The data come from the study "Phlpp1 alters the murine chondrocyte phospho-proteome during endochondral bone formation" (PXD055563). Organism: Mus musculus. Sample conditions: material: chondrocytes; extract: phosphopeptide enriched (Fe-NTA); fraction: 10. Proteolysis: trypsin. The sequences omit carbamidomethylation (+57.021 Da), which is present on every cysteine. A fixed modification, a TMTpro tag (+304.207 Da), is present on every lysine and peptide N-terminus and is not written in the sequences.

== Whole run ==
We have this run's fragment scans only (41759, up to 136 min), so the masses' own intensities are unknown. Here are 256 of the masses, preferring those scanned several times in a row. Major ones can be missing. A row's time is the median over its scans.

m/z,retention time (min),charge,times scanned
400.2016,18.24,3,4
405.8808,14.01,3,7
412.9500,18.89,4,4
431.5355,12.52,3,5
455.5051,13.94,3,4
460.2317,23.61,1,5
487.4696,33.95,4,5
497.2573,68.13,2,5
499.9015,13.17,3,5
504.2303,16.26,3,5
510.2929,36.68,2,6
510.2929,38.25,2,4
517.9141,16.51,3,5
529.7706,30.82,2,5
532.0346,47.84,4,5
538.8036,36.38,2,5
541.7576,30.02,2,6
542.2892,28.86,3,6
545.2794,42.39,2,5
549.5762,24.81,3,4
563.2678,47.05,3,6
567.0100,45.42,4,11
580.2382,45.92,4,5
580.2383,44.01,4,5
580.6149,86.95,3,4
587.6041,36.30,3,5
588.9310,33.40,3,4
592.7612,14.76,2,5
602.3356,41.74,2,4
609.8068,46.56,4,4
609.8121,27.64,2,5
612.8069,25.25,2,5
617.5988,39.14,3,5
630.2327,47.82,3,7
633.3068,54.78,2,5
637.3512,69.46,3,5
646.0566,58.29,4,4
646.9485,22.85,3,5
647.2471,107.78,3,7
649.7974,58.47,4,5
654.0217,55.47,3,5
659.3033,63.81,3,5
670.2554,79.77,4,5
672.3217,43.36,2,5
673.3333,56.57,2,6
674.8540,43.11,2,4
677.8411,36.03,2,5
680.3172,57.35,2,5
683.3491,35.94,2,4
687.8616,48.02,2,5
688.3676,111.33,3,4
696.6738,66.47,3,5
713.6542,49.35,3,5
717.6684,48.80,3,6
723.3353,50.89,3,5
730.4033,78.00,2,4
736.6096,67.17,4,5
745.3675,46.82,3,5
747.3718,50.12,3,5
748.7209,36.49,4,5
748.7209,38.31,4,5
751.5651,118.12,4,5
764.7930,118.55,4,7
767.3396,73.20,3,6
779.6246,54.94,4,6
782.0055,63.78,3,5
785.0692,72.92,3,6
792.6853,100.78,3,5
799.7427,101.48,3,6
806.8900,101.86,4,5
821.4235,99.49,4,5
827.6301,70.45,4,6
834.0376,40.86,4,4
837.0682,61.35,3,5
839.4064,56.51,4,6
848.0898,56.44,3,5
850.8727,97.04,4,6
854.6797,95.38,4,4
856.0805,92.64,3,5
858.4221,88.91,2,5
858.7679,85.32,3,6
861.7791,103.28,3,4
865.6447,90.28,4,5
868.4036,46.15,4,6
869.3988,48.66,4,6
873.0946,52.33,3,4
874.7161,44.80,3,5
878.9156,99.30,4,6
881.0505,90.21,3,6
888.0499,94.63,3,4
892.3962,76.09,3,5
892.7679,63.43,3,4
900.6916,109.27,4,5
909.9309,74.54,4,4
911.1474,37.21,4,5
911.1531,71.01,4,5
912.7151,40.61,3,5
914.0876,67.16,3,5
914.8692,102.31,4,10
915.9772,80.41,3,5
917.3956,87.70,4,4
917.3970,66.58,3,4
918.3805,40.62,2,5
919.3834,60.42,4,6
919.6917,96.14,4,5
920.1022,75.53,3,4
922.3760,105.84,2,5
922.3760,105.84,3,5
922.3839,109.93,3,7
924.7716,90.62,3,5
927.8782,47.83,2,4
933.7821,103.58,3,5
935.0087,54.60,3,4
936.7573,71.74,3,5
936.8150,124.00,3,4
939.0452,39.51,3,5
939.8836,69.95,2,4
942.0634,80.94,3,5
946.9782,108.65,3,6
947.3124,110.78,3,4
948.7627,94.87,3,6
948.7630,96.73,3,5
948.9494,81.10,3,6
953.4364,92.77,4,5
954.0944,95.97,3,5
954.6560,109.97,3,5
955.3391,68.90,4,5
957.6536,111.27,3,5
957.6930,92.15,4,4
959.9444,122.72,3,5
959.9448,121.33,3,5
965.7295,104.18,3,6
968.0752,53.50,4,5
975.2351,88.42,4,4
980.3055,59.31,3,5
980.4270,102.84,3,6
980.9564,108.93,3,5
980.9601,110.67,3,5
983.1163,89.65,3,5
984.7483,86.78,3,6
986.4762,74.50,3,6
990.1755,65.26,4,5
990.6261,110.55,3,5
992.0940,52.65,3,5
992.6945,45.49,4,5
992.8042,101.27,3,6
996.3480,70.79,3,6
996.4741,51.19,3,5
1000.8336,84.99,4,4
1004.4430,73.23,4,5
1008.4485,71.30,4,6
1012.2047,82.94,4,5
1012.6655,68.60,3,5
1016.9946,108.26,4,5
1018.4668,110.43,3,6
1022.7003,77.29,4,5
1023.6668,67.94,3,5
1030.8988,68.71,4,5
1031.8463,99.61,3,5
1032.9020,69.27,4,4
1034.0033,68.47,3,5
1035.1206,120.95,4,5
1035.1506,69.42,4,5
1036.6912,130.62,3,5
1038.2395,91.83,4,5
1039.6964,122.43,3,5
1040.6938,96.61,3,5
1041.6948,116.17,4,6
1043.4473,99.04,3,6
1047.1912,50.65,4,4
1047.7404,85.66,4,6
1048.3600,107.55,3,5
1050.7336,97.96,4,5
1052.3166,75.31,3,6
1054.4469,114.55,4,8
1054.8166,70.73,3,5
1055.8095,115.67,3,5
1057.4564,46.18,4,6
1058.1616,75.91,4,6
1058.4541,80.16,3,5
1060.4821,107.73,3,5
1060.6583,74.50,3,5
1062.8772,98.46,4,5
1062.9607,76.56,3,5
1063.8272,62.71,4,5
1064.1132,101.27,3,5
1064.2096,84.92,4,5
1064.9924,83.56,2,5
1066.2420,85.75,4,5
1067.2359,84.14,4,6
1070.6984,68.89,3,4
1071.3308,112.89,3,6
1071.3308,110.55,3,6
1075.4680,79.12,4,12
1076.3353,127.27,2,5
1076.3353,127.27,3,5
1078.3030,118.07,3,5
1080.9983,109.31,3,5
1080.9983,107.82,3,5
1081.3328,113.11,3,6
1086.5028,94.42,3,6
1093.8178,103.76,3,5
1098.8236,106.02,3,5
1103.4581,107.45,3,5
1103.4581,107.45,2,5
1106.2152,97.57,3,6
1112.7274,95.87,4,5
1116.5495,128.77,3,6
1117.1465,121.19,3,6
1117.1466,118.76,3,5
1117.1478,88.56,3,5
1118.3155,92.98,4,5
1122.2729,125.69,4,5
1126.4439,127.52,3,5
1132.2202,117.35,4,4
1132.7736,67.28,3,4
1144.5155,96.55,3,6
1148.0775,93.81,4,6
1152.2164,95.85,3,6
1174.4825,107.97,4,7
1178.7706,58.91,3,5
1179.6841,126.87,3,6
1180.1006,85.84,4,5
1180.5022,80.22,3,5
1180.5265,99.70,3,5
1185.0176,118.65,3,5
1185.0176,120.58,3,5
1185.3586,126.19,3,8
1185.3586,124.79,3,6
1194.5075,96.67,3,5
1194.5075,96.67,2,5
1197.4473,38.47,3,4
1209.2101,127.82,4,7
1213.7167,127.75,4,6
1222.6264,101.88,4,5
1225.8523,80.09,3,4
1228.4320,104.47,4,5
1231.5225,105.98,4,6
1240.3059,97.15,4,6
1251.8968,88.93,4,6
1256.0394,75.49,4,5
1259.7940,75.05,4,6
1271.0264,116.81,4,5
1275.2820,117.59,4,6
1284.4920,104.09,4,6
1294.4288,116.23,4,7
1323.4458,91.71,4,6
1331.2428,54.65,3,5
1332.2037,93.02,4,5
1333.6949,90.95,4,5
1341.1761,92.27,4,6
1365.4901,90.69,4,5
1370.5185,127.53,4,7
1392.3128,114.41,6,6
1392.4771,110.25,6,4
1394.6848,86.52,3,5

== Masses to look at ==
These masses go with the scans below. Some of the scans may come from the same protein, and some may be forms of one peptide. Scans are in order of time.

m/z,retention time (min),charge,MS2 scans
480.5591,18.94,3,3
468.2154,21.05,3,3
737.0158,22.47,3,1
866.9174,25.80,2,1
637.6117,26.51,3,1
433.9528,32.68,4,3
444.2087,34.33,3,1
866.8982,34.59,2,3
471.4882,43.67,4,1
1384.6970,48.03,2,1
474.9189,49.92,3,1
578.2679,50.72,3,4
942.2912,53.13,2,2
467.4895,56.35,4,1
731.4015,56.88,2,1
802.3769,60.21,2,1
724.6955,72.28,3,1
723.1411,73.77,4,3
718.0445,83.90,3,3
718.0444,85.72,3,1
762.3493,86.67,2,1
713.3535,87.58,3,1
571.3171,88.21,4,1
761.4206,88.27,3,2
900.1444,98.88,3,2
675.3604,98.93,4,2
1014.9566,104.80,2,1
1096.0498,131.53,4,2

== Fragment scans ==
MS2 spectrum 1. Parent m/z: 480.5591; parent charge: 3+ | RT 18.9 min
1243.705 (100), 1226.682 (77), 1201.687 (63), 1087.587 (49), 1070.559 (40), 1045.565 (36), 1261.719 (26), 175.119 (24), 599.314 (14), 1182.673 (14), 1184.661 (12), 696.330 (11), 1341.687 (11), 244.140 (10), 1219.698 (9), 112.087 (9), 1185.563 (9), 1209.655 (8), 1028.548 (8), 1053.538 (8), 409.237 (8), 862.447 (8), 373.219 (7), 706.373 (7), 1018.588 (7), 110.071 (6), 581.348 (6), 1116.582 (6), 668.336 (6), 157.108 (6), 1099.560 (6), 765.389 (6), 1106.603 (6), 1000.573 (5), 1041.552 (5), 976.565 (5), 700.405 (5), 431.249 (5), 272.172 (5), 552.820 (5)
ID: RHY(ph)TRS(ph)R
Probability correct: 35%
Could also be: RHYT(ph)RS(ph)R [30%]
Source protein: Transformer-2 protein homolog beta (Tra2b, P62996), if the peptide is right
Interpreted peaks (best match):
  110.071 imm H
  112.087 imm R-NH3
  157.108 y1-H2O
  175.119 y1
  244.140 y2-H3PO4
  581.348 b2-NH3

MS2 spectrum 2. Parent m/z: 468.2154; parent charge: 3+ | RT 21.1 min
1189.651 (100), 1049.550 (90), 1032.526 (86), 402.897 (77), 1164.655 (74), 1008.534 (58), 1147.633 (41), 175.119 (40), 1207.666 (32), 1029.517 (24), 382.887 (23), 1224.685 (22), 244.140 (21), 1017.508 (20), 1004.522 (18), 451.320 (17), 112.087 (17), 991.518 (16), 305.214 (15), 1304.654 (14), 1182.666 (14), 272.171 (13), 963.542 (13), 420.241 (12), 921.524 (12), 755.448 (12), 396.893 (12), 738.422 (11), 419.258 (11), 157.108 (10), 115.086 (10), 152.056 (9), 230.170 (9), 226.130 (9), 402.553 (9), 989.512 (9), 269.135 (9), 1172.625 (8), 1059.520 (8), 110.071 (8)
ID: GGYRS(ph)RS(ph)R
Probability correct: 70%
Could also be: GGY(ph)RSRS(ph)R [10%]
Source protein: Transformer-2 protein homolog beta (Tra2b, P62996), if the peptide is right
Interpreted peaks (best match):
  112.087 imm R-NH3
  157.108 y1-H2O
  175.119 y1
  244.140 y2-H3PO4
  305.214 whole tag
  419.258 b2
  738.422 b4
  963.542 b6-H3PO4

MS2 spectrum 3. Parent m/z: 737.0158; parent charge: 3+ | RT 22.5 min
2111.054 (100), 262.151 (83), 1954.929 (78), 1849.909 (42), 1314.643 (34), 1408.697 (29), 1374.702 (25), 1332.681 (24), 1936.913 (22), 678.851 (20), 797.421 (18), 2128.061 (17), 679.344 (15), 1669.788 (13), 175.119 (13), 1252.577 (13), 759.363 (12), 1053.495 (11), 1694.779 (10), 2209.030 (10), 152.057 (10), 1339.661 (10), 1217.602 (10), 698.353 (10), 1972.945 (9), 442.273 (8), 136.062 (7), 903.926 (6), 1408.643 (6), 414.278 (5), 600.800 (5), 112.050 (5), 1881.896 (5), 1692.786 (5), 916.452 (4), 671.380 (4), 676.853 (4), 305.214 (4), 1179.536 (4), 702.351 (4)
ID: HSAAGS(ph)PSSQRPSPTDSR
Probability correct: 85%
Source protein: Rho guanine nucleotide exchange factor TIAM2 (Tiam2, Q6ZPF3)
Interpreted peaks:
  175.119 y1
  262.151 y2
  305.214 whole tag
  414.278 a1
  442.273 b1
  671.380 b4
  676.853 b11-H3PO4++
  759.363 y7
  797.421 b6-H3PO4
  1314.643 y12
  1669.788 y17-H3PO4
  1849.909 b16-H3PO4
  2209.030 precursor

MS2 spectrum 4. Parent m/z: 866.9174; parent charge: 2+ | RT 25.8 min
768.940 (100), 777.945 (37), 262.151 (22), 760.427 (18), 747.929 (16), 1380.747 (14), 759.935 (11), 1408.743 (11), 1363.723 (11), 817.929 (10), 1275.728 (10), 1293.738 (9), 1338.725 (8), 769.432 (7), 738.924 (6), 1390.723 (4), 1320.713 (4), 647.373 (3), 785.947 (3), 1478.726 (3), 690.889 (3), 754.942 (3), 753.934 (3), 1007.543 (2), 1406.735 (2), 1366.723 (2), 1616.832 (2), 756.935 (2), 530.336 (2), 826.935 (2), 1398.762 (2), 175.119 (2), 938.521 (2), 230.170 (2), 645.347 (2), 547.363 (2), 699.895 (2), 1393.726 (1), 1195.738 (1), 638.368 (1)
ID: S(ph)RS(ph)KEDSR
Probability correct: 60%
Could also be: S(ph)RSKEDS(ph)R [30%]
Source protein: Transformer-2 protein homolog beta (Tra2b, P62996)
Interpreted peaks (best match):
  175.119 y1
  262.151 y2
  530.336 b2-H3PO4
  817.929 precursor-H3PO4++
  938.521 y5
  1007.543 y6-H3PO4

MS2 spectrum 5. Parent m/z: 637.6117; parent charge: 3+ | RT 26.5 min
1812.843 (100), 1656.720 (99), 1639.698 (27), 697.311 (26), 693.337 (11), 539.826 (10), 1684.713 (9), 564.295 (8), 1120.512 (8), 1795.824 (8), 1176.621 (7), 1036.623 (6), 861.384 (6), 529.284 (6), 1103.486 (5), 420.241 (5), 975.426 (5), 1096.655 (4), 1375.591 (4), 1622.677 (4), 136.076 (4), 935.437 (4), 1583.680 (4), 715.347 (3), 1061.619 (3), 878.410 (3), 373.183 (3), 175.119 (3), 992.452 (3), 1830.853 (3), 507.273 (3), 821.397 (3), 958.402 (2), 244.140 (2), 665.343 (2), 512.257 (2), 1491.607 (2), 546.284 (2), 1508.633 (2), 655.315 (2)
ID: DSGEQNYGERES(ph)R
Probability correct: 99%
Source protein: Transformer-2 protein homolog beta (Tra2b, P62996)
Interpreted peaks:
  136.076 imm Y
  175.119 y1
  244.140 y2-H3PO4
  373.183 y3-H3PO4
  420.241 b1
  507.273 b2
  529.284 y4-H3PO4
  546.284 b3-H2O
  564.295 b3
  665.343 a4
  693.337 b4
  697.311 y12-H3PO4++
  715.347 y6-H3PO4
  821.397 b5
  878.410 y7-H3PO4
  935.437 b6
  992.452 y8-H3PO4
  1120.512 y9-H3PO4

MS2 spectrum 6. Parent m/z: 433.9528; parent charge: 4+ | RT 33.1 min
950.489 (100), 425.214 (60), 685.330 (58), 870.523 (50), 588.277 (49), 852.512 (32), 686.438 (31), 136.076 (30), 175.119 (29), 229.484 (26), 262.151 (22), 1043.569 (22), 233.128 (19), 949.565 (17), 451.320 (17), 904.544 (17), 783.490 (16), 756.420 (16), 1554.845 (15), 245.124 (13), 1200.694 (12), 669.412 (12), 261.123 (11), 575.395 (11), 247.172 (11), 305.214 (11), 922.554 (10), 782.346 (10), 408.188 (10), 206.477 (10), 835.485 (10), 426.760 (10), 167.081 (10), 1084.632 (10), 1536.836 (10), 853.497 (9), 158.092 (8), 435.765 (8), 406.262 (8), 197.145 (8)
ID: RRS(ph)PS(ph)PYYSR
Probability correct: 99%
Source protein: Transformer-2 protein homolog beta (Tra2b, P62996) (or a close relative)
Interpreted peaks:
  136.076 imm Y
  158.092 y1-NH3
  175.119 y1
  206.477 b2+++
  233.128 int(PY-CO)
  245.124 y2-NH3
  261.123 int(PY)
  262.151 y2
  305.214 whole tag
  408.188 y3-NH3
  425.214 y3
  588.277 y4
  685.330 y5
  686.438 b3-H3PO4
  756.420 a3
  783.490 b4-H3PO4
  950.489 b5-H3PO4

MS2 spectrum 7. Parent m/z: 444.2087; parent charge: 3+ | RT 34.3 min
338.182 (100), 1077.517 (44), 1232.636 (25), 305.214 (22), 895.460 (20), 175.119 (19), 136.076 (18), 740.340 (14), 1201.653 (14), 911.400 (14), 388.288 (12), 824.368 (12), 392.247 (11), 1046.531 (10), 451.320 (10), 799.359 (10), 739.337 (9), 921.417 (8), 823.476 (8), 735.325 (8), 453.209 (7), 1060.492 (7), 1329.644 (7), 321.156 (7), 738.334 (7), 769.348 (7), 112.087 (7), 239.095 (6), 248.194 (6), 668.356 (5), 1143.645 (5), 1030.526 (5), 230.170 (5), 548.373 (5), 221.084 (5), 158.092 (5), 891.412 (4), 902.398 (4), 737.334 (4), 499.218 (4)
ID: SYS(ph)RDYR
Probability correct: 90%
Could also be: S(ph)YSRDYR [5%]
Source protein: Transformer-2 protein homolog beta (Tra2b, P62996)
Interpreted peaks (best match):
  112.087 imm R-NH3
  136.076 imm Y
  158.092 y1-NH3
  175.119 y1
  305.214 whole tag
  321.156 y2-NH3
  338.182 y2
  392.247 b1
  453.209 y3
  895.460 b5-H3PO4

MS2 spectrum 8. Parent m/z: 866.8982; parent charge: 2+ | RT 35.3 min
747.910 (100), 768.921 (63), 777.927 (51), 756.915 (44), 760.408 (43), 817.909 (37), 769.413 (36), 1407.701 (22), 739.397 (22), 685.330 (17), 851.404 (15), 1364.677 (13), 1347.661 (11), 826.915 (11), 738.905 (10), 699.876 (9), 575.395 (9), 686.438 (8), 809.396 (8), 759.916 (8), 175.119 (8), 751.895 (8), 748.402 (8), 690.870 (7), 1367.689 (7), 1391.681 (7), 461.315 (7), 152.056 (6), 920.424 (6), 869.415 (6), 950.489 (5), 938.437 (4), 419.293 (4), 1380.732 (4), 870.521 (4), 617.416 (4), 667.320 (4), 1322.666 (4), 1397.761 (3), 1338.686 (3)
ID: RRS(ph)PS(ph)PYYSR
Probability correct: 95%
Source protein: Transformer-2 protein homolog beta (Tra2b, P62996) (or a close relative)
Interpreted peaks:
  175.119 y1
  461.315 b1
  617.416 b2
  667.320 y5-H2O
  685.330 y5
  686.438 b3-H3PO4
  817.909 precursor-H3PO4++
  851.404 y7-H3PO4
  950.489 b5-H3PO4

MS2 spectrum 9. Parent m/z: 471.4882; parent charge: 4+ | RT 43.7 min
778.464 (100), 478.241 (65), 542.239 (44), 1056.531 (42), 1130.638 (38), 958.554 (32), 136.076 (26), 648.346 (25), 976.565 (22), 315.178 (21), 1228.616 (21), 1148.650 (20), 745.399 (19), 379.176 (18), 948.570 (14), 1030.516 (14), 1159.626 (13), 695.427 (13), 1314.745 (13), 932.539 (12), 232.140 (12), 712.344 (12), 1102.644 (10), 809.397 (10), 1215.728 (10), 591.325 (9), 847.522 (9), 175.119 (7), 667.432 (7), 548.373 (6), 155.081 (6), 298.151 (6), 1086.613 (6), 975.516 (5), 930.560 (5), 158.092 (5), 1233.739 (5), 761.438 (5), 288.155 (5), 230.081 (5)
ID: RPHT(ph)PTPGIYM(ox)GR
Probability correct: 85%
Could also be: RPHTPT(ph)PGIYM(ox)GR [15%]
Source protein: Transformer-2 protein homolog beta (Tra2b, P62996)
Interpreted peaks (best match):
  136.076 imm Y
  155.081 int(PG)
  158.092 y1-NH3
  175.119 y1
  232.140 y2
  315.178 y3-CH4SO
  379.176 y3
  478.241 b5-H2O++
  542.239 y4
  591.325 y5-CH4SO
  648.346 y6-CH4SO
  667.432 a3
  695.427 b3
  712.344 y6
  745.399 y7-CH4SO
  778.464 b4-H3PO4
  809.397 y7
  976.565 b6-H3PO4
  1056.531 b6-H2O
  1130.638 b8-H3PO4
  1228.616 b8

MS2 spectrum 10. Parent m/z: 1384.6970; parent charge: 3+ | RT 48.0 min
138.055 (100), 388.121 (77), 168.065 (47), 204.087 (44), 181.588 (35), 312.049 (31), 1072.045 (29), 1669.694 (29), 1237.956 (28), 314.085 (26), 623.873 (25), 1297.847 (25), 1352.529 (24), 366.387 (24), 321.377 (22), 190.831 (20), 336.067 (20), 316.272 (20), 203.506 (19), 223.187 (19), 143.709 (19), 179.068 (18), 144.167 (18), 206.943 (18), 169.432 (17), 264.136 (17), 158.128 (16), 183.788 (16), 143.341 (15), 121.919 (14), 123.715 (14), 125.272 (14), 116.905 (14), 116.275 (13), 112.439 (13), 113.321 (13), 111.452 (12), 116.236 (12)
ID: unknown

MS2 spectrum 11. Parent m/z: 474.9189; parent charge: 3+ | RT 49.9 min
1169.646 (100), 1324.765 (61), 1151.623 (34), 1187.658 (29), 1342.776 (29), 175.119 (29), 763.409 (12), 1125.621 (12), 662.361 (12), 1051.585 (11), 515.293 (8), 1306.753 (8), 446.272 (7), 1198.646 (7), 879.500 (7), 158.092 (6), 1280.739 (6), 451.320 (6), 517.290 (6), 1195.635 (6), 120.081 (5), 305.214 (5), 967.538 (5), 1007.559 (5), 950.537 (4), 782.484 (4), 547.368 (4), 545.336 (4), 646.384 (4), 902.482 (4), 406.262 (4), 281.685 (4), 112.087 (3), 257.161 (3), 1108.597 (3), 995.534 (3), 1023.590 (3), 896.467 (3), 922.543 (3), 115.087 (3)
ID: TRTFS(ph)ATVR
Probability correct: 98%
Source protein: Calcium-regulated heat stable protein 1 (Carhsp1, Q9CR86)
Interpreted peaks:
  112.087 imm R-NH3
  120.081 imm F
  158.092 y1-NH3
  175.119 y1
  257.161 y2-NH3
  281.685 b2++
  305.214 whole tag
  406.262 b1
  446.272 y4
  515.293 y5-H3PO4
  545.336 b2-NH3
  646.384 b3-NH3
  662.361 y6-H3PO4
  763.409 y7-H3PO4
  879.500 b5-H3PO4
  950.537 b6-H3PO4
  1051.585 b7-H3PO4

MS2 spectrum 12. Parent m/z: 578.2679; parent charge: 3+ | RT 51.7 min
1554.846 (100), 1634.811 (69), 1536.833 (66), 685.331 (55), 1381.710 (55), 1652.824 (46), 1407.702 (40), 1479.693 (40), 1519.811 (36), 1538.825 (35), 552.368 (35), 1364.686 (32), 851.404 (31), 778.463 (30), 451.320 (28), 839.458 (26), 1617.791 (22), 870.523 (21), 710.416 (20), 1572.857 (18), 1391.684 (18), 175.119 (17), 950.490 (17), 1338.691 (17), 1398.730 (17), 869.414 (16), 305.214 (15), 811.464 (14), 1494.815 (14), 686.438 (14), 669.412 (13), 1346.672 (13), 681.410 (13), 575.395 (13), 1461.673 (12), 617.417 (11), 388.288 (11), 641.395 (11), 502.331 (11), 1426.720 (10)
Same neutral mass as scan 8, at another charge, but 16 min later. The peaks in common include that scan's b2, y1 and y5.
ID: RRS(ph)PS(ph)PYYSR
Probability correct: 90%
Source protein: Transformer-2 protein homolog beta (Tra2b, P62996) (or a close relative)
Interpreted peaks:
  175.119 y1
  305.214 whole tag
  617.417 b2
  685.331 y5
  686.438 b3-H3PO4
  851.404 y7-H3PO4
  950.490 b5-H3PO4

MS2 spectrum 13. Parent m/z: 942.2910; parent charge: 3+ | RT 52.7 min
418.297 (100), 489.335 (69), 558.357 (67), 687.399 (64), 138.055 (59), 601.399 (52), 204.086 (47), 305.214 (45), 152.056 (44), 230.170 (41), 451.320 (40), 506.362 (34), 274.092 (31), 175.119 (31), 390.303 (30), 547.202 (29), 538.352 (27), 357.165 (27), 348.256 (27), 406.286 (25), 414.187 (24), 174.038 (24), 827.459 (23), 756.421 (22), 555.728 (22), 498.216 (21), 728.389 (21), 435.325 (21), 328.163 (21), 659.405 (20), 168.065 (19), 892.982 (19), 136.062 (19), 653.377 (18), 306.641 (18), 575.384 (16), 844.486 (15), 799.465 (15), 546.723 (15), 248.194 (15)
ID: none found

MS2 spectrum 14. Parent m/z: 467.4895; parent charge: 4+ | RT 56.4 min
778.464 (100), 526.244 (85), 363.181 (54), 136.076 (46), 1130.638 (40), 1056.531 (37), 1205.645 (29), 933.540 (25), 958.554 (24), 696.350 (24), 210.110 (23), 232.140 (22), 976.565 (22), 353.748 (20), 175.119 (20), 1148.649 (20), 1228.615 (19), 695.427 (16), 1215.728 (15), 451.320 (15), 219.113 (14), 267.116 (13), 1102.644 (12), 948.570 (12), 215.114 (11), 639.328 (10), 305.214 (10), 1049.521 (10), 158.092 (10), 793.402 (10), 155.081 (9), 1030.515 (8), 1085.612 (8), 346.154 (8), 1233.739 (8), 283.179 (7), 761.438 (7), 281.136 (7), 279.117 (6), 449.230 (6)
Relative to scan 9, the neutral mass is about 15.99 Da lighter. Shared peaks include scan 9's b3, b8, y1 and y2. Moved by the same mass: that scan's y3 to 363.181, y4 to 526.244, y6 to 696.350, y7 to 793.402.
ID: RPHT(ph)PTPGIYMGR
Probability correct: 85%
Could also be: RPHTPT(ph)PGIYMGR [15%]
Source protein: Transformer-2 protein homolog beta (Tra2b, P62996)
Interpreted peaks (best match):
  136.076 imm Y
  155.081 int(PG)
  158.092 y1-NH3
  175.119 y1
  215.114 y2-NH3
  232.140 y2
  305.214 whole tag
  346.154 y3-NH3
  363.181 y3
  526.244 y4
  639.328 y5
  695.427 b3
  696.350 y6
  778.464 b4-H3PO4
  793.402 y7
  976.565 b6-H3PO4
  1056.531 b6-H2O
  1130.638 b8-H3PO4
  1228.615 b8

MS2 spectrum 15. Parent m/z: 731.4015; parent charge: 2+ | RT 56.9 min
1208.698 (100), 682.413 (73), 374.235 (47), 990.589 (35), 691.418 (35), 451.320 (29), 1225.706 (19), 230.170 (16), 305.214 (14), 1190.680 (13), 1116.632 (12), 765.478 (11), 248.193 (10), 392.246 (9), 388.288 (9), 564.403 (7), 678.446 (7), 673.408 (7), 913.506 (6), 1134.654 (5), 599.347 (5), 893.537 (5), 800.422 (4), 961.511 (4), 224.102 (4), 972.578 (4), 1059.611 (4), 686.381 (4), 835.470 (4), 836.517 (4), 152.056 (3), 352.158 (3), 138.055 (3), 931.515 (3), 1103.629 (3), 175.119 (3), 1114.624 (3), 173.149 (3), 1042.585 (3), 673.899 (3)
ID: S(ph)PGASNLK
Probability correct: 99%
Source protein: Nuclear factor NF-kappa-B p100 subunit (Nfkb2, Q9WTK5)
Interpreted peaks:
  305.214 whole tag
  374.235 y4-H2O++
  451.320 y1
  564.403 y2
  599.347 b4-H3PO4
  678.446 y3
  682.413 precursor-H3PO4++
  686.381 b5-H3PO4
  765.478 y4
  800.422 b6-H3PO4
  836.517 y5
  893.537 y6
  913.506 b7-H3PO4
  972.578 y7-H2O
  990.589 y7

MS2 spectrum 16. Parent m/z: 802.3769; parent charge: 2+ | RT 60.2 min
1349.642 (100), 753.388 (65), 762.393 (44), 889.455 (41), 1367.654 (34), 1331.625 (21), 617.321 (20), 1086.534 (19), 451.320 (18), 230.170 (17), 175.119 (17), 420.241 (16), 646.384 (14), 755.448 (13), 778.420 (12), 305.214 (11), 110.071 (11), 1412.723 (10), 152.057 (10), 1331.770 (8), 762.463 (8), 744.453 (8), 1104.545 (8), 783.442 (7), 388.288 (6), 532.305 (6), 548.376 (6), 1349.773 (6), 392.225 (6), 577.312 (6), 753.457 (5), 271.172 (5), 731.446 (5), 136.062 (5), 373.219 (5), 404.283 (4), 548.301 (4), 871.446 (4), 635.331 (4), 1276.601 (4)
ID: DQS(ph)PSQMASLR
Probability correct: 95%
Source protein: Heme oxygenase 1 (Hmox1, P14901)
Interpreted peaks:
  175.119 y1
  305.214 whole tag
  420.241 b1
  548.301 b2
  577.312 y5
  617.321 b3-H3PO4
  753.388 precursor-H3PO4++
  871.446 y8-H2O
  889.455 y8
  1086.534 y10-H3PO4

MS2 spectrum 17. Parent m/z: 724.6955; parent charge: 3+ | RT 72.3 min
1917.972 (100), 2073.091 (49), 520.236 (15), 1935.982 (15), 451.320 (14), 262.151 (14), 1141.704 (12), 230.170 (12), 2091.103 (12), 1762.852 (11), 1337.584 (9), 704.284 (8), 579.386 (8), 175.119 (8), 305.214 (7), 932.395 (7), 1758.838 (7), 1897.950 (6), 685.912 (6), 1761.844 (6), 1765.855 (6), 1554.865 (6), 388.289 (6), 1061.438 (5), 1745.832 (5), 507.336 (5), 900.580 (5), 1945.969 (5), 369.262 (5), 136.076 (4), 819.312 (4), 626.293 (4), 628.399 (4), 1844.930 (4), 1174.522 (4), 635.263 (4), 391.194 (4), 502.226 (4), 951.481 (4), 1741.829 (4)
ID: KYLEIDS(ph)DEESR
Probability correct: 99%
Source protein: Protein SDA1 homolog (Sdad1, Q80UZ2)
Interpreted peaks:
  136.076 imm Y
  175.119 y1
  262.151 y2
  305.214 whole tag
  369.262 b1++
  391.194 y3
  502.226 y4-H2O
  507.336 b3++
  520.236 y4
  628.399 b5++
  635.263 y5
  685.912 b6++
  704.284 y6-H3PO4
  819.312 y7-H3PO4
  900.580 b2
  932.395 y8-H3PO4
  1061.438 y9-H3PO4
  1174.522 y10-H3PO4
  1337.584 y11-H3PO4
  1554.865 b8-H3PO4

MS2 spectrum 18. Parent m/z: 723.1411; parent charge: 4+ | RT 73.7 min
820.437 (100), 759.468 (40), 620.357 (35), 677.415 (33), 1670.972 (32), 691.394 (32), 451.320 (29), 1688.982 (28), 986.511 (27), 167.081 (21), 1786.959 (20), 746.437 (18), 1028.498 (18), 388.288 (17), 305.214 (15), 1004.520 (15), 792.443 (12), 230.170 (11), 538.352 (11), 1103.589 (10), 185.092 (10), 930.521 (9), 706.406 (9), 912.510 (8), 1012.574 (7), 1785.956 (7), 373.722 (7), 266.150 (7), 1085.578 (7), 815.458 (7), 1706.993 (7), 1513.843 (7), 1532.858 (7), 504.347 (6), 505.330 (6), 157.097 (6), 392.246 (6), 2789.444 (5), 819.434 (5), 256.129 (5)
ID: SLDAEPSVPSAAKPSS(ph)PEK
Probability correct: 99%
Source protein: Pogo transposable element with ZNF domain (Pogz, Q8BZH4)
Interpreted peaks:
  157.097 int(PS-CO)
  167.081 int(PS-H2O)
  185.092 int(PS)
  256.129 int(PSA)
  305.214 whole tag
  373.722 y4-H3PO4++
  392.246 b1
  451.320 y1
  504.347 int(AK)
  505.330 b2
  620.357 b3
  677.415 y3
  691.394 b4
  746.437 y4-H3PO4
  759.468 int(PSAAK)
  792.443 a5
  820.437 b5
  930.521 y6-H3PO4
  986.511 b7-H2O
  1004.520 b7
  1028.498 y6
  1085.578 b8-H2O
  1103.589 b8
  1688.982 y11-H3PO4
  1786.959 y11

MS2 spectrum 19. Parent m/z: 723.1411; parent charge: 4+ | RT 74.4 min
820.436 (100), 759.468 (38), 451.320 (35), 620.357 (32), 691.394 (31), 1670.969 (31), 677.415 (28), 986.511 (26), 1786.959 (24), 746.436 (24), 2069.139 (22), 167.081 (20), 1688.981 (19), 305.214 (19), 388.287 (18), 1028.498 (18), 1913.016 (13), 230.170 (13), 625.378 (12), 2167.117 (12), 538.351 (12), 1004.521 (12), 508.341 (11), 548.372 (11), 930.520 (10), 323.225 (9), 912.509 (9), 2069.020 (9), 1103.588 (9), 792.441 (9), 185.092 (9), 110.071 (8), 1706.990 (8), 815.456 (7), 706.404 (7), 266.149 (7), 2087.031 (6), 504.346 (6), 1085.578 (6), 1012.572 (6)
Same precursor as scan 18. The peaks in common include that scan's b4, b5, b7, b8, y1, y3, y6 and y11.
ID: SLDAEPSVPSAAKPSS(ph)PEK
Probability correct: 95%
Source protein: Pogo transposable element with ZNF domain (Pogz, Q8BZH4)
Interpreted peaks:
  167.081 int(PS-H2O)
  185.092 int(PS)
  305.214 whole tag
  451.320 y1
  504.346 int(AK)
  620.357 b3
  677.415 y3
  691.394 b4
  746.436 y4-H3PO4
  759.468 int(PSAAK)
  792.441 a5
  820.436 b5
  930.520 y6-H3PO4
  986.511 b7-H2O
  1004.521 b7
  1028.498 y6
  1085.578 b8-H2O
  1103.588 b8
  1688.981 y11-H3PO4
  1786.959 y11

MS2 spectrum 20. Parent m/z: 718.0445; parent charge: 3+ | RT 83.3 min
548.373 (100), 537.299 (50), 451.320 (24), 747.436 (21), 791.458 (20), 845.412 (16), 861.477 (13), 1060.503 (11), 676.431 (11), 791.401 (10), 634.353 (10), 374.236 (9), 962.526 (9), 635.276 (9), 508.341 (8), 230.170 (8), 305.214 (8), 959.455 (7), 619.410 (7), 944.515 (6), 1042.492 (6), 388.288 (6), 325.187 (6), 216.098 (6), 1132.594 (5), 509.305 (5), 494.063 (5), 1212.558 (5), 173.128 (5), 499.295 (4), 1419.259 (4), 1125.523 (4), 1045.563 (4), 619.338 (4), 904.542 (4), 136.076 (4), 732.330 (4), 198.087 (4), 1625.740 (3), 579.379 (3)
ID: S(ph)YPLNTTSLNGAPK via the M+1 peak
Probability correct: 80%
Could also be: SY(ph)PLNTTSLN(deam)GAPK [10%]
Source protein: Adhesion G protein-coupled receptor A2 (Adgra2, Q91ZV8)
Interpreted peaks (best match):
  136.076 imm Y
  198.087 int(NT-H2O)
  216.098 int(NT)
  305.214 whole tag
  325.187 int(PLN)
  451.320 y1
  537.299 b2-H3PO4
  548.373 y2
  619.410 y3
  634.353 b3-H3PO4
  635.276 b2
  676.431 y4
  732.330 b3
  747.436 b4-H3PO4
  845.412 b4
  861.477 b5-H3PO4
  959.455 b5
  962.526 b6-H3PO4
  1042.492 b6-H2O
  1060.503 b6

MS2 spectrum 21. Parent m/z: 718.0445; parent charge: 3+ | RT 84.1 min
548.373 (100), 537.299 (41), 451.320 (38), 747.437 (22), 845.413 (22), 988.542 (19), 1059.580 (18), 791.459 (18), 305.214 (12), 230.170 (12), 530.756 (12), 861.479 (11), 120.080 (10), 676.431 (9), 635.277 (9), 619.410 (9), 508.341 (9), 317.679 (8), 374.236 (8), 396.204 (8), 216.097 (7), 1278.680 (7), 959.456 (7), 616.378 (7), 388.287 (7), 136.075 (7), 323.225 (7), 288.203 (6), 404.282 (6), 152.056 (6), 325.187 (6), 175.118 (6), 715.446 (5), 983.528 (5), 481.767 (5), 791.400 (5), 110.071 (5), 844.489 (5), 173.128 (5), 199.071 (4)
ID: S(ph)YPLNTTSLN(deam)GAPK
Probability correct: 90%
Source protein: Adhesion G protein-coupled receptor A2 (Adgra2, Q91ZV8)
Interpreted peaks:
  136.075 imm Y
  216.097 int(NT)
  305.214 whole tag
  325.187 int(PLN)
  451.320 y1
  537.299 b2-H3PO4
  548.373 y2
  619.410 y3
  635.277 b2
  676.431 y4
  747.437 b4-H3PO4
  791.459 y5
  845.413 b4
  861.479 b5-H3PO4
  959.456 b5

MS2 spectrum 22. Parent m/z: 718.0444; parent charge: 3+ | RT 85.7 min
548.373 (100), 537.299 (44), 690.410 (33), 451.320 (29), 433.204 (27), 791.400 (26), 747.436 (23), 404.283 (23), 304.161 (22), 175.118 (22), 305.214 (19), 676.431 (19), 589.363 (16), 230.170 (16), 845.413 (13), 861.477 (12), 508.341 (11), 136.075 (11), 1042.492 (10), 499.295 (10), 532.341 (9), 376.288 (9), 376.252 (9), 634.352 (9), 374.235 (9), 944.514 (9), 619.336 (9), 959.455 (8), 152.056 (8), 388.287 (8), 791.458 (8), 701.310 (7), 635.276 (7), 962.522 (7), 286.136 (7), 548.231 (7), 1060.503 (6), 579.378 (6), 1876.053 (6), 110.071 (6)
ID: S(ph)YPLNTTSLNGAPK via the M+1 peak
Probability correct: 85%
Source protein: Adhesion G protein-coupled receptor A2 (Adgra2, Q91ZV8)
Interpreted peaks:
  136.075 imm Y
  305.214 whole tag
  451.320 y1
  537.299 b2-H3PO4
  548.373 y2
  634.352 b3-H3PO4
  635.276 b2
  676.431 y4
  747.436 b4-H3PO4
  845.413 b4
  861.477 b5-H3PO4
  959.455 b5
  962.522 b6-H3PO4
  1042.492 b6-H2O
  1060.503 b6

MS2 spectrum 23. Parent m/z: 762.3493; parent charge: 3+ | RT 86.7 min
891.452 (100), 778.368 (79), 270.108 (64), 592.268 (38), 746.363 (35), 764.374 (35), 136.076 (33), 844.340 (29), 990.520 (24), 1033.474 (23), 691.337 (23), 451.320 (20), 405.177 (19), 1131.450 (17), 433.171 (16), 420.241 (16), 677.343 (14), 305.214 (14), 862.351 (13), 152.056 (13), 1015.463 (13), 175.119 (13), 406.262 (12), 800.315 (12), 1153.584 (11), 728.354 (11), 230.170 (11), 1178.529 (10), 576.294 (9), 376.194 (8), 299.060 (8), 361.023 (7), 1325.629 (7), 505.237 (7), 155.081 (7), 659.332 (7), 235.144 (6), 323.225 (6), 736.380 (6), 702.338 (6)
ID: DSS(ph)TSPGDYVLSVSENSR via the M+1 peak
Probability correct: 45%
Could also be: DS(ph)STSPGDYVLSVSENSR via the M+1 peak [35%]; DSSTS(ph)PGDYVLSVSENSR via the M+1 peak [15%]
Source protein: Adapter molecule crk (Crk, Q64010)
Interpreted peaks (best match):
  136.076 imm Y
  155.081 int(PG)
  175.119 y1
  270.108 int(PGD)
  305.214 whole tag
  376.194 y3
  420.241 b1
  433.171 int(PGDY)
  505.237 y4
  576.294 b3-H3PO4
  592.268 y5
  677.343 b4-H3PO4
  691.337 y6
  746.363 y14-H2O++
  764.374 b5-H3PO4
  778.368 y7
  844.340 b5-H2O
  862.351 b5
  891.452 y8
  990.520 y9
  1033.474 b8-H3PO4
  1131.450 b8
  1153.584 y10
  1325.629 y12

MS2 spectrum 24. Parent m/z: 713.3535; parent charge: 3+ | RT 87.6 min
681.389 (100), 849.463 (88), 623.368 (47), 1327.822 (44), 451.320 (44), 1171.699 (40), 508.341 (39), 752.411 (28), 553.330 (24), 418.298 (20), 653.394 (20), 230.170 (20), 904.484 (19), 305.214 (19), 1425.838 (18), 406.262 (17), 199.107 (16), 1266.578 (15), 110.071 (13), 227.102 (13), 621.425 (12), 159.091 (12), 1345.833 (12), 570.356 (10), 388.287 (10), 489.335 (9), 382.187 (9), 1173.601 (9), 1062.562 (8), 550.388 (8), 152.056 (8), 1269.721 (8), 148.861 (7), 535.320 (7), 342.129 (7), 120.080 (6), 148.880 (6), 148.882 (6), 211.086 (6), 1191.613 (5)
ID: TFQPGS(ph)WTPEDGK
Probability correct: 75%
Could also be: TFQPGSWT(ph)PEDGK [20%]
Source protein: NADH dehydrogenase [ubiquinone] 1 alpha subcomplex assembly factor 2 (Ndufaf2, Q59J78)
Interpreted peaks (best match):
  120.080 imm F
  159.091 imm W
  199.107 int(TP)
  227.102 int(PE)
  305.214 whole tag
  342.129 int(PED)
  406.262 b1
  451.320 y1
  508.341 y2
  535.320 b2-H2O
  553.330 b2
  623.368 y3
  653.394 a3
  681.389 b3
  752.411 y4
  849.463 y5
  904.484 b6-H3PO4
  1191.613 b8-H3PO4

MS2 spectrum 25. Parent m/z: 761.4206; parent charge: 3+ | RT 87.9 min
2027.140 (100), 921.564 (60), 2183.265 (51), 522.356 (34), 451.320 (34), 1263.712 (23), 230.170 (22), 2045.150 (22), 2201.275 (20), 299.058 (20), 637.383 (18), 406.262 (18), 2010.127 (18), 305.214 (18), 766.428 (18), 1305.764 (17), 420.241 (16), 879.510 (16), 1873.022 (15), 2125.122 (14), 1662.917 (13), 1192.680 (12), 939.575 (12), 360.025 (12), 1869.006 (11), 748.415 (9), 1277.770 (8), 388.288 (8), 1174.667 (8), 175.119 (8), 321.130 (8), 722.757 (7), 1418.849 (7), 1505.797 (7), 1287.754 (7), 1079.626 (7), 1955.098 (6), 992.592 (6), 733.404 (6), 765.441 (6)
ID: DKS(ph)PSSLLEDAK
Probability correct: 75%
Could also be: DKSPS(ph)SLLEDAK [20%]
Source protein: Tyrosine-protein kinase ABL2 (Abl2, Q4JIM5)
Interpreted peaks (best match):
  305.214 whole tag
  420.241 b1
  451.320 y1
  522.356 y2
  637.383 y3
  748.415 y4-H2O
  766.428 y4
  879.510 y5
  921.564 b3-H3PO4
  992.592 y6
  1079.626 y7
  1192.680 b6-H3PO4
  1263.712 y9
  1305.764 b7-H3PO4
  1418.849 b8-H3PO4
  1662.917 b10-H3PO4

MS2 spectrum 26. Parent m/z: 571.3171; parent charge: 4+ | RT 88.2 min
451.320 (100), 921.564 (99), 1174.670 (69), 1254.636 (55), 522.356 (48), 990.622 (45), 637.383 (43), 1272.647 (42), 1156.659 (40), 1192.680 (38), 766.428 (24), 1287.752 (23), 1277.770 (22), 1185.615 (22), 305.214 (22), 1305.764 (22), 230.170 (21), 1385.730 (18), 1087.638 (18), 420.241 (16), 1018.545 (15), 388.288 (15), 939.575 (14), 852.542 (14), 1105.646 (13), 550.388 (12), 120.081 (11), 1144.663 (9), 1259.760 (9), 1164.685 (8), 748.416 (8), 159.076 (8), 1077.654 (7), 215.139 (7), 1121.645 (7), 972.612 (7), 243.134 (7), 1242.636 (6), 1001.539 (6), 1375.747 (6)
ID: DKS(ph)PSSLLEDAK
Probability correct: 65%
Could also be: DKSPS(ph)SLLEDAK [25%]; DKSPSS(ph)LLEDAK [5%]
Source protein: Tyrosine-protein kinase ABL2 (Abl2, Q4JIM5)
Interpreted peaks (best match):
  215.139 int(LE-CO)
  243.134 int(LE)
  305.214 whole tag
  420.241 b1
  451.320 y1
  522.356 y2
  637.383 y3
  748.416 y4-H2O
  766.428 y4
  852.542 b2
  921.564 b3-H3PO4
  1001.539 b3-H2O
  1105.646 b5-H3PO4
  1185.615 b5-H2O
  1192.680 b6-H3PO4
  1272.647 b6-H2O
  1305.764 b7-H3PO4
  1385.730 b7-H2O

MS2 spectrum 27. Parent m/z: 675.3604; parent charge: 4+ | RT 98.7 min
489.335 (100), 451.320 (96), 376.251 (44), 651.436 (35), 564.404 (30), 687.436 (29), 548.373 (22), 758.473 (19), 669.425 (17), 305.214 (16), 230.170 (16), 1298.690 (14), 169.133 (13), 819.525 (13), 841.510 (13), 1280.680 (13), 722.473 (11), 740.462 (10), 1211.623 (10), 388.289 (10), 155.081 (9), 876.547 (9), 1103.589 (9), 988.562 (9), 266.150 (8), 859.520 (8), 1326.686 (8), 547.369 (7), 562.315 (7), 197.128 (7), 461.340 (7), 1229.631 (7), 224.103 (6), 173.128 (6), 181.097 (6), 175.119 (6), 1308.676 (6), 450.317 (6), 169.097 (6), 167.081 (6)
ID: ALPTATEDGS(ph)PVLGEGPASLK
Probability correct: 99%
Source protein: Adhesion G protein-coupled receptor A2 (Adgra2, Q91ZV8)
Interpreted peaks:
  155.081 int(GP)
  169.097 int(PA)
  169.133 int(PV-CO)
  197.128 int(PV)
  305.214 whole tag
  376.251 b1
  451.320 y1
  461.340 a2
  489.335 b2
  564.404 y2
  651.436 y3
  669.425 b4-H2O
  687.436 b4
  722.473 y4
  740.462 b5-H2O
  758.473 b5
  819.525 y5
  841.510 b6-H2O
  859.520 b6
  876.547 y6
  988.562 b7
  1103.589 b8
  1229.631 b10-H3PO4
  1326.686 b11-H3PO4

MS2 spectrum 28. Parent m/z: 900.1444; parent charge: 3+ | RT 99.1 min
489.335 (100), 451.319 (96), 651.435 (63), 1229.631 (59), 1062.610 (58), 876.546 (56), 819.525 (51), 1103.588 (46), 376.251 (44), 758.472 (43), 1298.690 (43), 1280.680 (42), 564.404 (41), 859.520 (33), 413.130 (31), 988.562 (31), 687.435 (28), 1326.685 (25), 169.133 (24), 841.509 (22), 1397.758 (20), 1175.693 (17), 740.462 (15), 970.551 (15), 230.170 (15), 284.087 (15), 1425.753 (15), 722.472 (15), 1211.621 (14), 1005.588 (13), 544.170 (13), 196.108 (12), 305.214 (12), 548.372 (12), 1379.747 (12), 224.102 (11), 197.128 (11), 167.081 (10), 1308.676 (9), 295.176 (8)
The same neutral mass as scan 27, at another charge and at about the same time. Shared peaks include scan 27's b7, b8, y1, y2, y3, y4, y5 and y6.
ID: ALPTATEDGS(ph)PVLGEGPASLK
Probability correct: 99%
Source protein: Adhesion G protein-coupled receptor A2 (Adgra2, Q91ZV8)
Interpreted peaks:
  169.133 int(PV-CO)
  197.128 int(PV)
  305.214 whole tag
  376.251 b1
  451.319 y1
  489.335 b2
  564.404 y2
  651.435 y3
  687.435 b4
  722.472 y4
  740.462 b5-H2O
  758.472 b5
  819.525 y5
  841.509 b6-H2O
  859.520 b6
  876.546 y6
  970.551 b7-H2O
  988.562 b7
  1005.588 y7
  1062.610 y8
  1103.588 b8
  1175.693 y9
  1229.631 b10-H3PO4
  1326.685 b11-H3PO4
  1425.753 b12-H3PO4

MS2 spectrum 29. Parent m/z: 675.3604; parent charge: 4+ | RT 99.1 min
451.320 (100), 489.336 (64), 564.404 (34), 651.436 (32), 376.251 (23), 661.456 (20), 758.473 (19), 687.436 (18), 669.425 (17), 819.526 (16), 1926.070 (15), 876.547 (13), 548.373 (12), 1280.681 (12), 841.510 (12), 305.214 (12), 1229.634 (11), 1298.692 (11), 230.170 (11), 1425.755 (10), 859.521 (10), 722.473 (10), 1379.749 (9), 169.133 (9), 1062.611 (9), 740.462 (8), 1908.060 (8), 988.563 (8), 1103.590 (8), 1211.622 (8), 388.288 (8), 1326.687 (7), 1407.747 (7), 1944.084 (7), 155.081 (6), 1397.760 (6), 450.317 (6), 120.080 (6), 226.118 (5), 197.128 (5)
The same precursor as scan 27 and at about the same time. The peaks in common include that scan's b7, b8, y1, y2, y3, y4, y5 and y6.
ID: ALPTATEDGS(ph)PVLGEGPASLK
Probability correct: 99%
Source protein: Adhesion G protein-coupled receptor A2 (Adgra2, Q91ZV8)
Interpreted peaks:
  155.081 int(GP)
  169.133 int(PV-CO)
  197.128 int(PV)
  226.118 int(GPA)
  305.214 whole tag
  376.251 b1
  451.320 y1
  489.336 b2
  564.404 y2
  651.436 y3
  669.425 b4-H2O
  687.436 b4
  722.473 y4
  740.462 b5-H2O
  758.473 b5
  819.526 y5
  841.510 b6-H2O
  859.521 b6
  876.547 y6
  988.563 b7
  1062.611 y8
  1103.590 b8
  1229.634 b10-H3PO4
  1326.687 b11-H3PO4
  1425.755 b12-H3PO4

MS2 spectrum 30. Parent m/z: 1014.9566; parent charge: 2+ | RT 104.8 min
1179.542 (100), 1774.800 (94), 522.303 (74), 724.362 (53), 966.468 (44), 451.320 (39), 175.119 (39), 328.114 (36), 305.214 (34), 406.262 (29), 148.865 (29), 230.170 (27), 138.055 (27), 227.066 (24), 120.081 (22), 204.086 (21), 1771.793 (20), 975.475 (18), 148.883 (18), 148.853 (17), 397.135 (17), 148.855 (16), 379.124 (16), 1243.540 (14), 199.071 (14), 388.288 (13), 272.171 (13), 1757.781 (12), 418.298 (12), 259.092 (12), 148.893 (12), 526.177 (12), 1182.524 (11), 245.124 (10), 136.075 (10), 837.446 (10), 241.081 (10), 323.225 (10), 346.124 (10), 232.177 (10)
ID: TLCASWS(ph)DSDLFSR
Probability correct: 80%
Could also be: TLCAS(ph)WSDSDLFSR [5%]
Source protein: Rho guanine nucleotide exchange factor TIAM2 (Tiam2, Q6ZPF3)
Interpreted peaks (best match):
  120.081 imm F
  175.119 y1
  245.124 y2-NH3
  305.214 whole tag
  406.262 b1
  522.303 y4
  724.362 y6
  837.446 b5

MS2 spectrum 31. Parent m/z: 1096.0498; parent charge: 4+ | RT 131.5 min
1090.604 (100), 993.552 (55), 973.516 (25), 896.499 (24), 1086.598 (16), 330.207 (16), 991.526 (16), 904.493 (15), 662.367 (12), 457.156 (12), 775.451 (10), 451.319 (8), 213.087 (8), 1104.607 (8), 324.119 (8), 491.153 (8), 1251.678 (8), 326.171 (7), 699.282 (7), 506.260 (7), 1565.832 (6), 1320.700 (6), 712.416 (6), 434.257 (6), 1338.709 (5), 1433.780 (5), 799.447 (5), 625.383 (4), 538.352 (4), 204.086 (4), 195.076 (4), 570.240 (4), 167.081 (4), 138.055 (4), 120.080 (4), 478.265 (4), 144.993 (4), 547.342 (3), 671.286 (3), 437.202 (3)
ID: EIDLESIFSLNPDLVPDEDIEPS(ph)PELPPPSSSSK
Probability correct: 98%
Source protein: Kinesin-like protein KIF2A (Kif2a, P28740)
Interpreted peaks:
  120.080 imm F
  213.087 int(PD)
  326.171 int(PDL)
  434.257 b1
  451.319 y1
  457.156 int(PDED)
  491.153 int(EPS(ph)P)
  538.352 y2
  547.342 b2
  570.240 int(PDEDI)
  625.383 y3
  662.367 b3
  699.282 int(PDEDIE)
  712.416 y4
  775.451 b4
  799.447 y5
  896.499 y6
  904.493 b5
  973.516 b6-H2O
  991.526 b6
  993.552 y7
  1086.598 b7-H2O
  1090.604 y8
  1104.607 b7
  1251.678 b8
  1320.700 b9-H2O
  1338.709 b9
  1433.780 b10-H2O
  1565.832 b11

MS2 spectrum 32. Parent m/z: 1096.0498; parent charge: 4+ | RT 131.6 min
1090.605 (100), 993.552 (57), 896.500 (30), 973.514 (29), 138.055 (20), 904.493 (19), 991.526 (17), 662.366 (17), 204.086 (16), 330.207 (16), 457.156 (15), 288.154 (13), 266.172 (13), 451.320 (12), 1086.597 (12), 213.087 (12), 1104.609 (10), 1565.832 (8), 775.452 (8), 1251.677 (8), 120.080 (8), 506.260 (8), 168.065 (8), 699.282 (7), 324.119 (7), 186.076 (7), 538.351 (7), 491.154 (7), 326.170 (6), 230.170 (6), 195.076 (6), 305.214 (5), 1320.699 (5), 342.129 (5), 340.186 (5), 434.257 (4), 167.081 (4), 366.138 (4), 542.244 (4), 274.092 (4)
The same precursor as scan 31 and at about the same time. The peaks in common include that scan's b7, b8, b11, y1, y2, y6, y7 and y8.
ID: EIDLESIFSLNPDLVPDEDIEPS(ph)PELPPPSSSSK
Probability correct: 85%
Source protein: Kinesin-like protein KIF2A (Kif2a, P28740)
Interpreted peaks:
  120.080 imm F
  213.087 int(PD)
  305.214 whole tag
  324.119 int(PDE-H2O)
  326.170 int(PDL)
  340.186 int(IEP)
  342.129 int(PDE)
  434.257 b1
  451.320 y1
  457.156 int(PDED)
  491.154 int(EPS(ph)P)
  538.351 y2
  662.366 b3
  699.282 int(PDEDIE)
  775.452 b4
  896.500 y6
  904.493 b5
  973.514 b6-H2O
  991.526 b6
  993.552 y7
  1086.597 b7-H2O
  1090.605 y8
  1104.609 b7
  1251.677 b8
  1320.699 b9-H2O
  1565.832 b11

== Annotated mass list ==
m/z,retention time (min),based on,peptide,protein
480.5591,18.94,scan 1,RHY(ph)TRS(ph)R (only a guess),"Tra2b, if the peptide is right"
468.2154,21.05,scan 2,GGYRS(ph)RS(ph)R (uncertain),"Tra2b, if the peptide is right"
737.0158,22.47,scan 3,HSAAGS(ph)PSSQRPSPTDSR,Tiam2
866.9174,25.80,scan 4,S(ph)RS(ph)KEDSR (site uncertain),Tra2b
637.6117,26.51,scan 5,DSGEQNYGERES(ph)R,Tra2b
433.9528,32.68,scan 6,RRS(ph)PS(ph)PYYSR,Tra2b (or a close relative)
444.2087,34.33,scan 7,SYS(ph)RDYR (site uncertain),Tra2b
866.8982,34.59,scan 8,RRS(ph)PS(ph)PYYSR,Tra2b (or a close relative)
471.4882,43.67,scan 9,RPHT(ph)PTPGIYM(ox)GR (site uncertain),Tra2b
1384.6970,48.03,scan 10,unknown,-
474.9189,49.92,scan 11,TRTFS(ph)ATVR,Carhsp1
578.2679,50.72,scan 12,RRS(ph)PS(ph)PYYSR,Tra2b (or a close relative)
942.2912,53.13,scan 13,unknown,-
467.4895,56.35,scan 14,RPHT(ph)PTPGIYMGR (site uncertain),Tra2b
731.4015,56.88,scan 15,S(ph)PGASNLK,Nfkb2
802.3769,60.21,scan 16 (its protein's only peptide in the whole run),DQS(ph)PSQMASLR,Hmox1 (rests on one peptide)
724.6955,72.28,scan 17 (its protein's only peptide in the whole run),KYLEIDS(ph)DEESR,Sdad1 (rests on one peptide)
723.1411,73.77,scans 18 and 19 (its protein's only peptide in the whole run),SLDAEPSVPSAAKPSS(ph)PEK,Pogz (rests on one peptide)
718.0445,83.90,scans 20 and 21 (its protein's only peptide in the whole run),S(ph)YPLNTTSLN(deam)GAPK,Adgra2 (rests on one peptide)
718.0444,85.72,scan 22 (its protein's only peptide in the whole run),S(ph)YPLNTTSLNGAPK via the M+1 peak,Adgra2 (rests on one peptide)
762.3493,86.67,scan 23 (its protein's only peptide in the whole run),DSS(ph)TSPGDYVLSVSENSR via the M+1 peak (site uncertain),Crk (rests on one peptide)
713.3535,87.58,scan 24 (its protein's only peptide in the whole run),TFQPGS(ph)WTPEDGK (site uncertain),Ndufaf2 (rests on one peptide)
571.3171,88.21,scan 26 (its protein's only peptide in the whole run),DKS(ph)PSSLLEDAK (site uncertain),Abl2 (rests on one peptide)
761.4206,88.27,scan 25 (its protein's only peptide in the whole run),DKS(ph)PSSLLEDAK (site uncertain),Abl2 (rests on one peptide)
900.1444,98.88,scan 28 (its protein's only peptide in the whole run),ALPTATEDGS(ph)PVLGEGPASLK,Adgra2 (rests on one peptide)
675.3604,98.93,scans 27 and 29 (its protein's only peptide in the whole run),ALPTATEDGS(ph)PVLGEGPASLK,Adgra2 (rests on one peptide)
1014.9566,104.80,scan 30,TLCASWS(ph)DSDLFSR (site uncertain),Tiam2
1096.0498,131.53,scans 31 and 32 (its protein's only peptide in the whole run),EIDLESIFSLNPDLVPDEDIEPS(ph)PELPPPSSSSK,Kif2a (rests on one peptide)

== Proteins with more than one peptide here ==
- Scans 3 and 30: 2 peptides of Rho guanine nucleotide exchange factor TIAM2 (Tiam2, Q6ZPF3). These scans cover residues 214-231 and 1001-1014 of its 1715 residues.
- Scans 4, 5, 6, 7, 8, 9, 12 and 14: 5 peptides of Transformer-2 protein homolog beta (Tra2b, P62996). These scans cover residues 3-15, 37-44, 85-91, 198-210 and 262-271 of its 288 residues. 1 of the peptides could also come from a close relative. Scans 1 and 2 may belong here too.
- Scans 20, 21, 22, 27, 28 and 29: 2 peptides of Adhesion G protein-coupled receptor A2 (Adgra2, Q91ZV8). These scans cover residues 1095-1115 and 1292-1305 of its 1336 residues.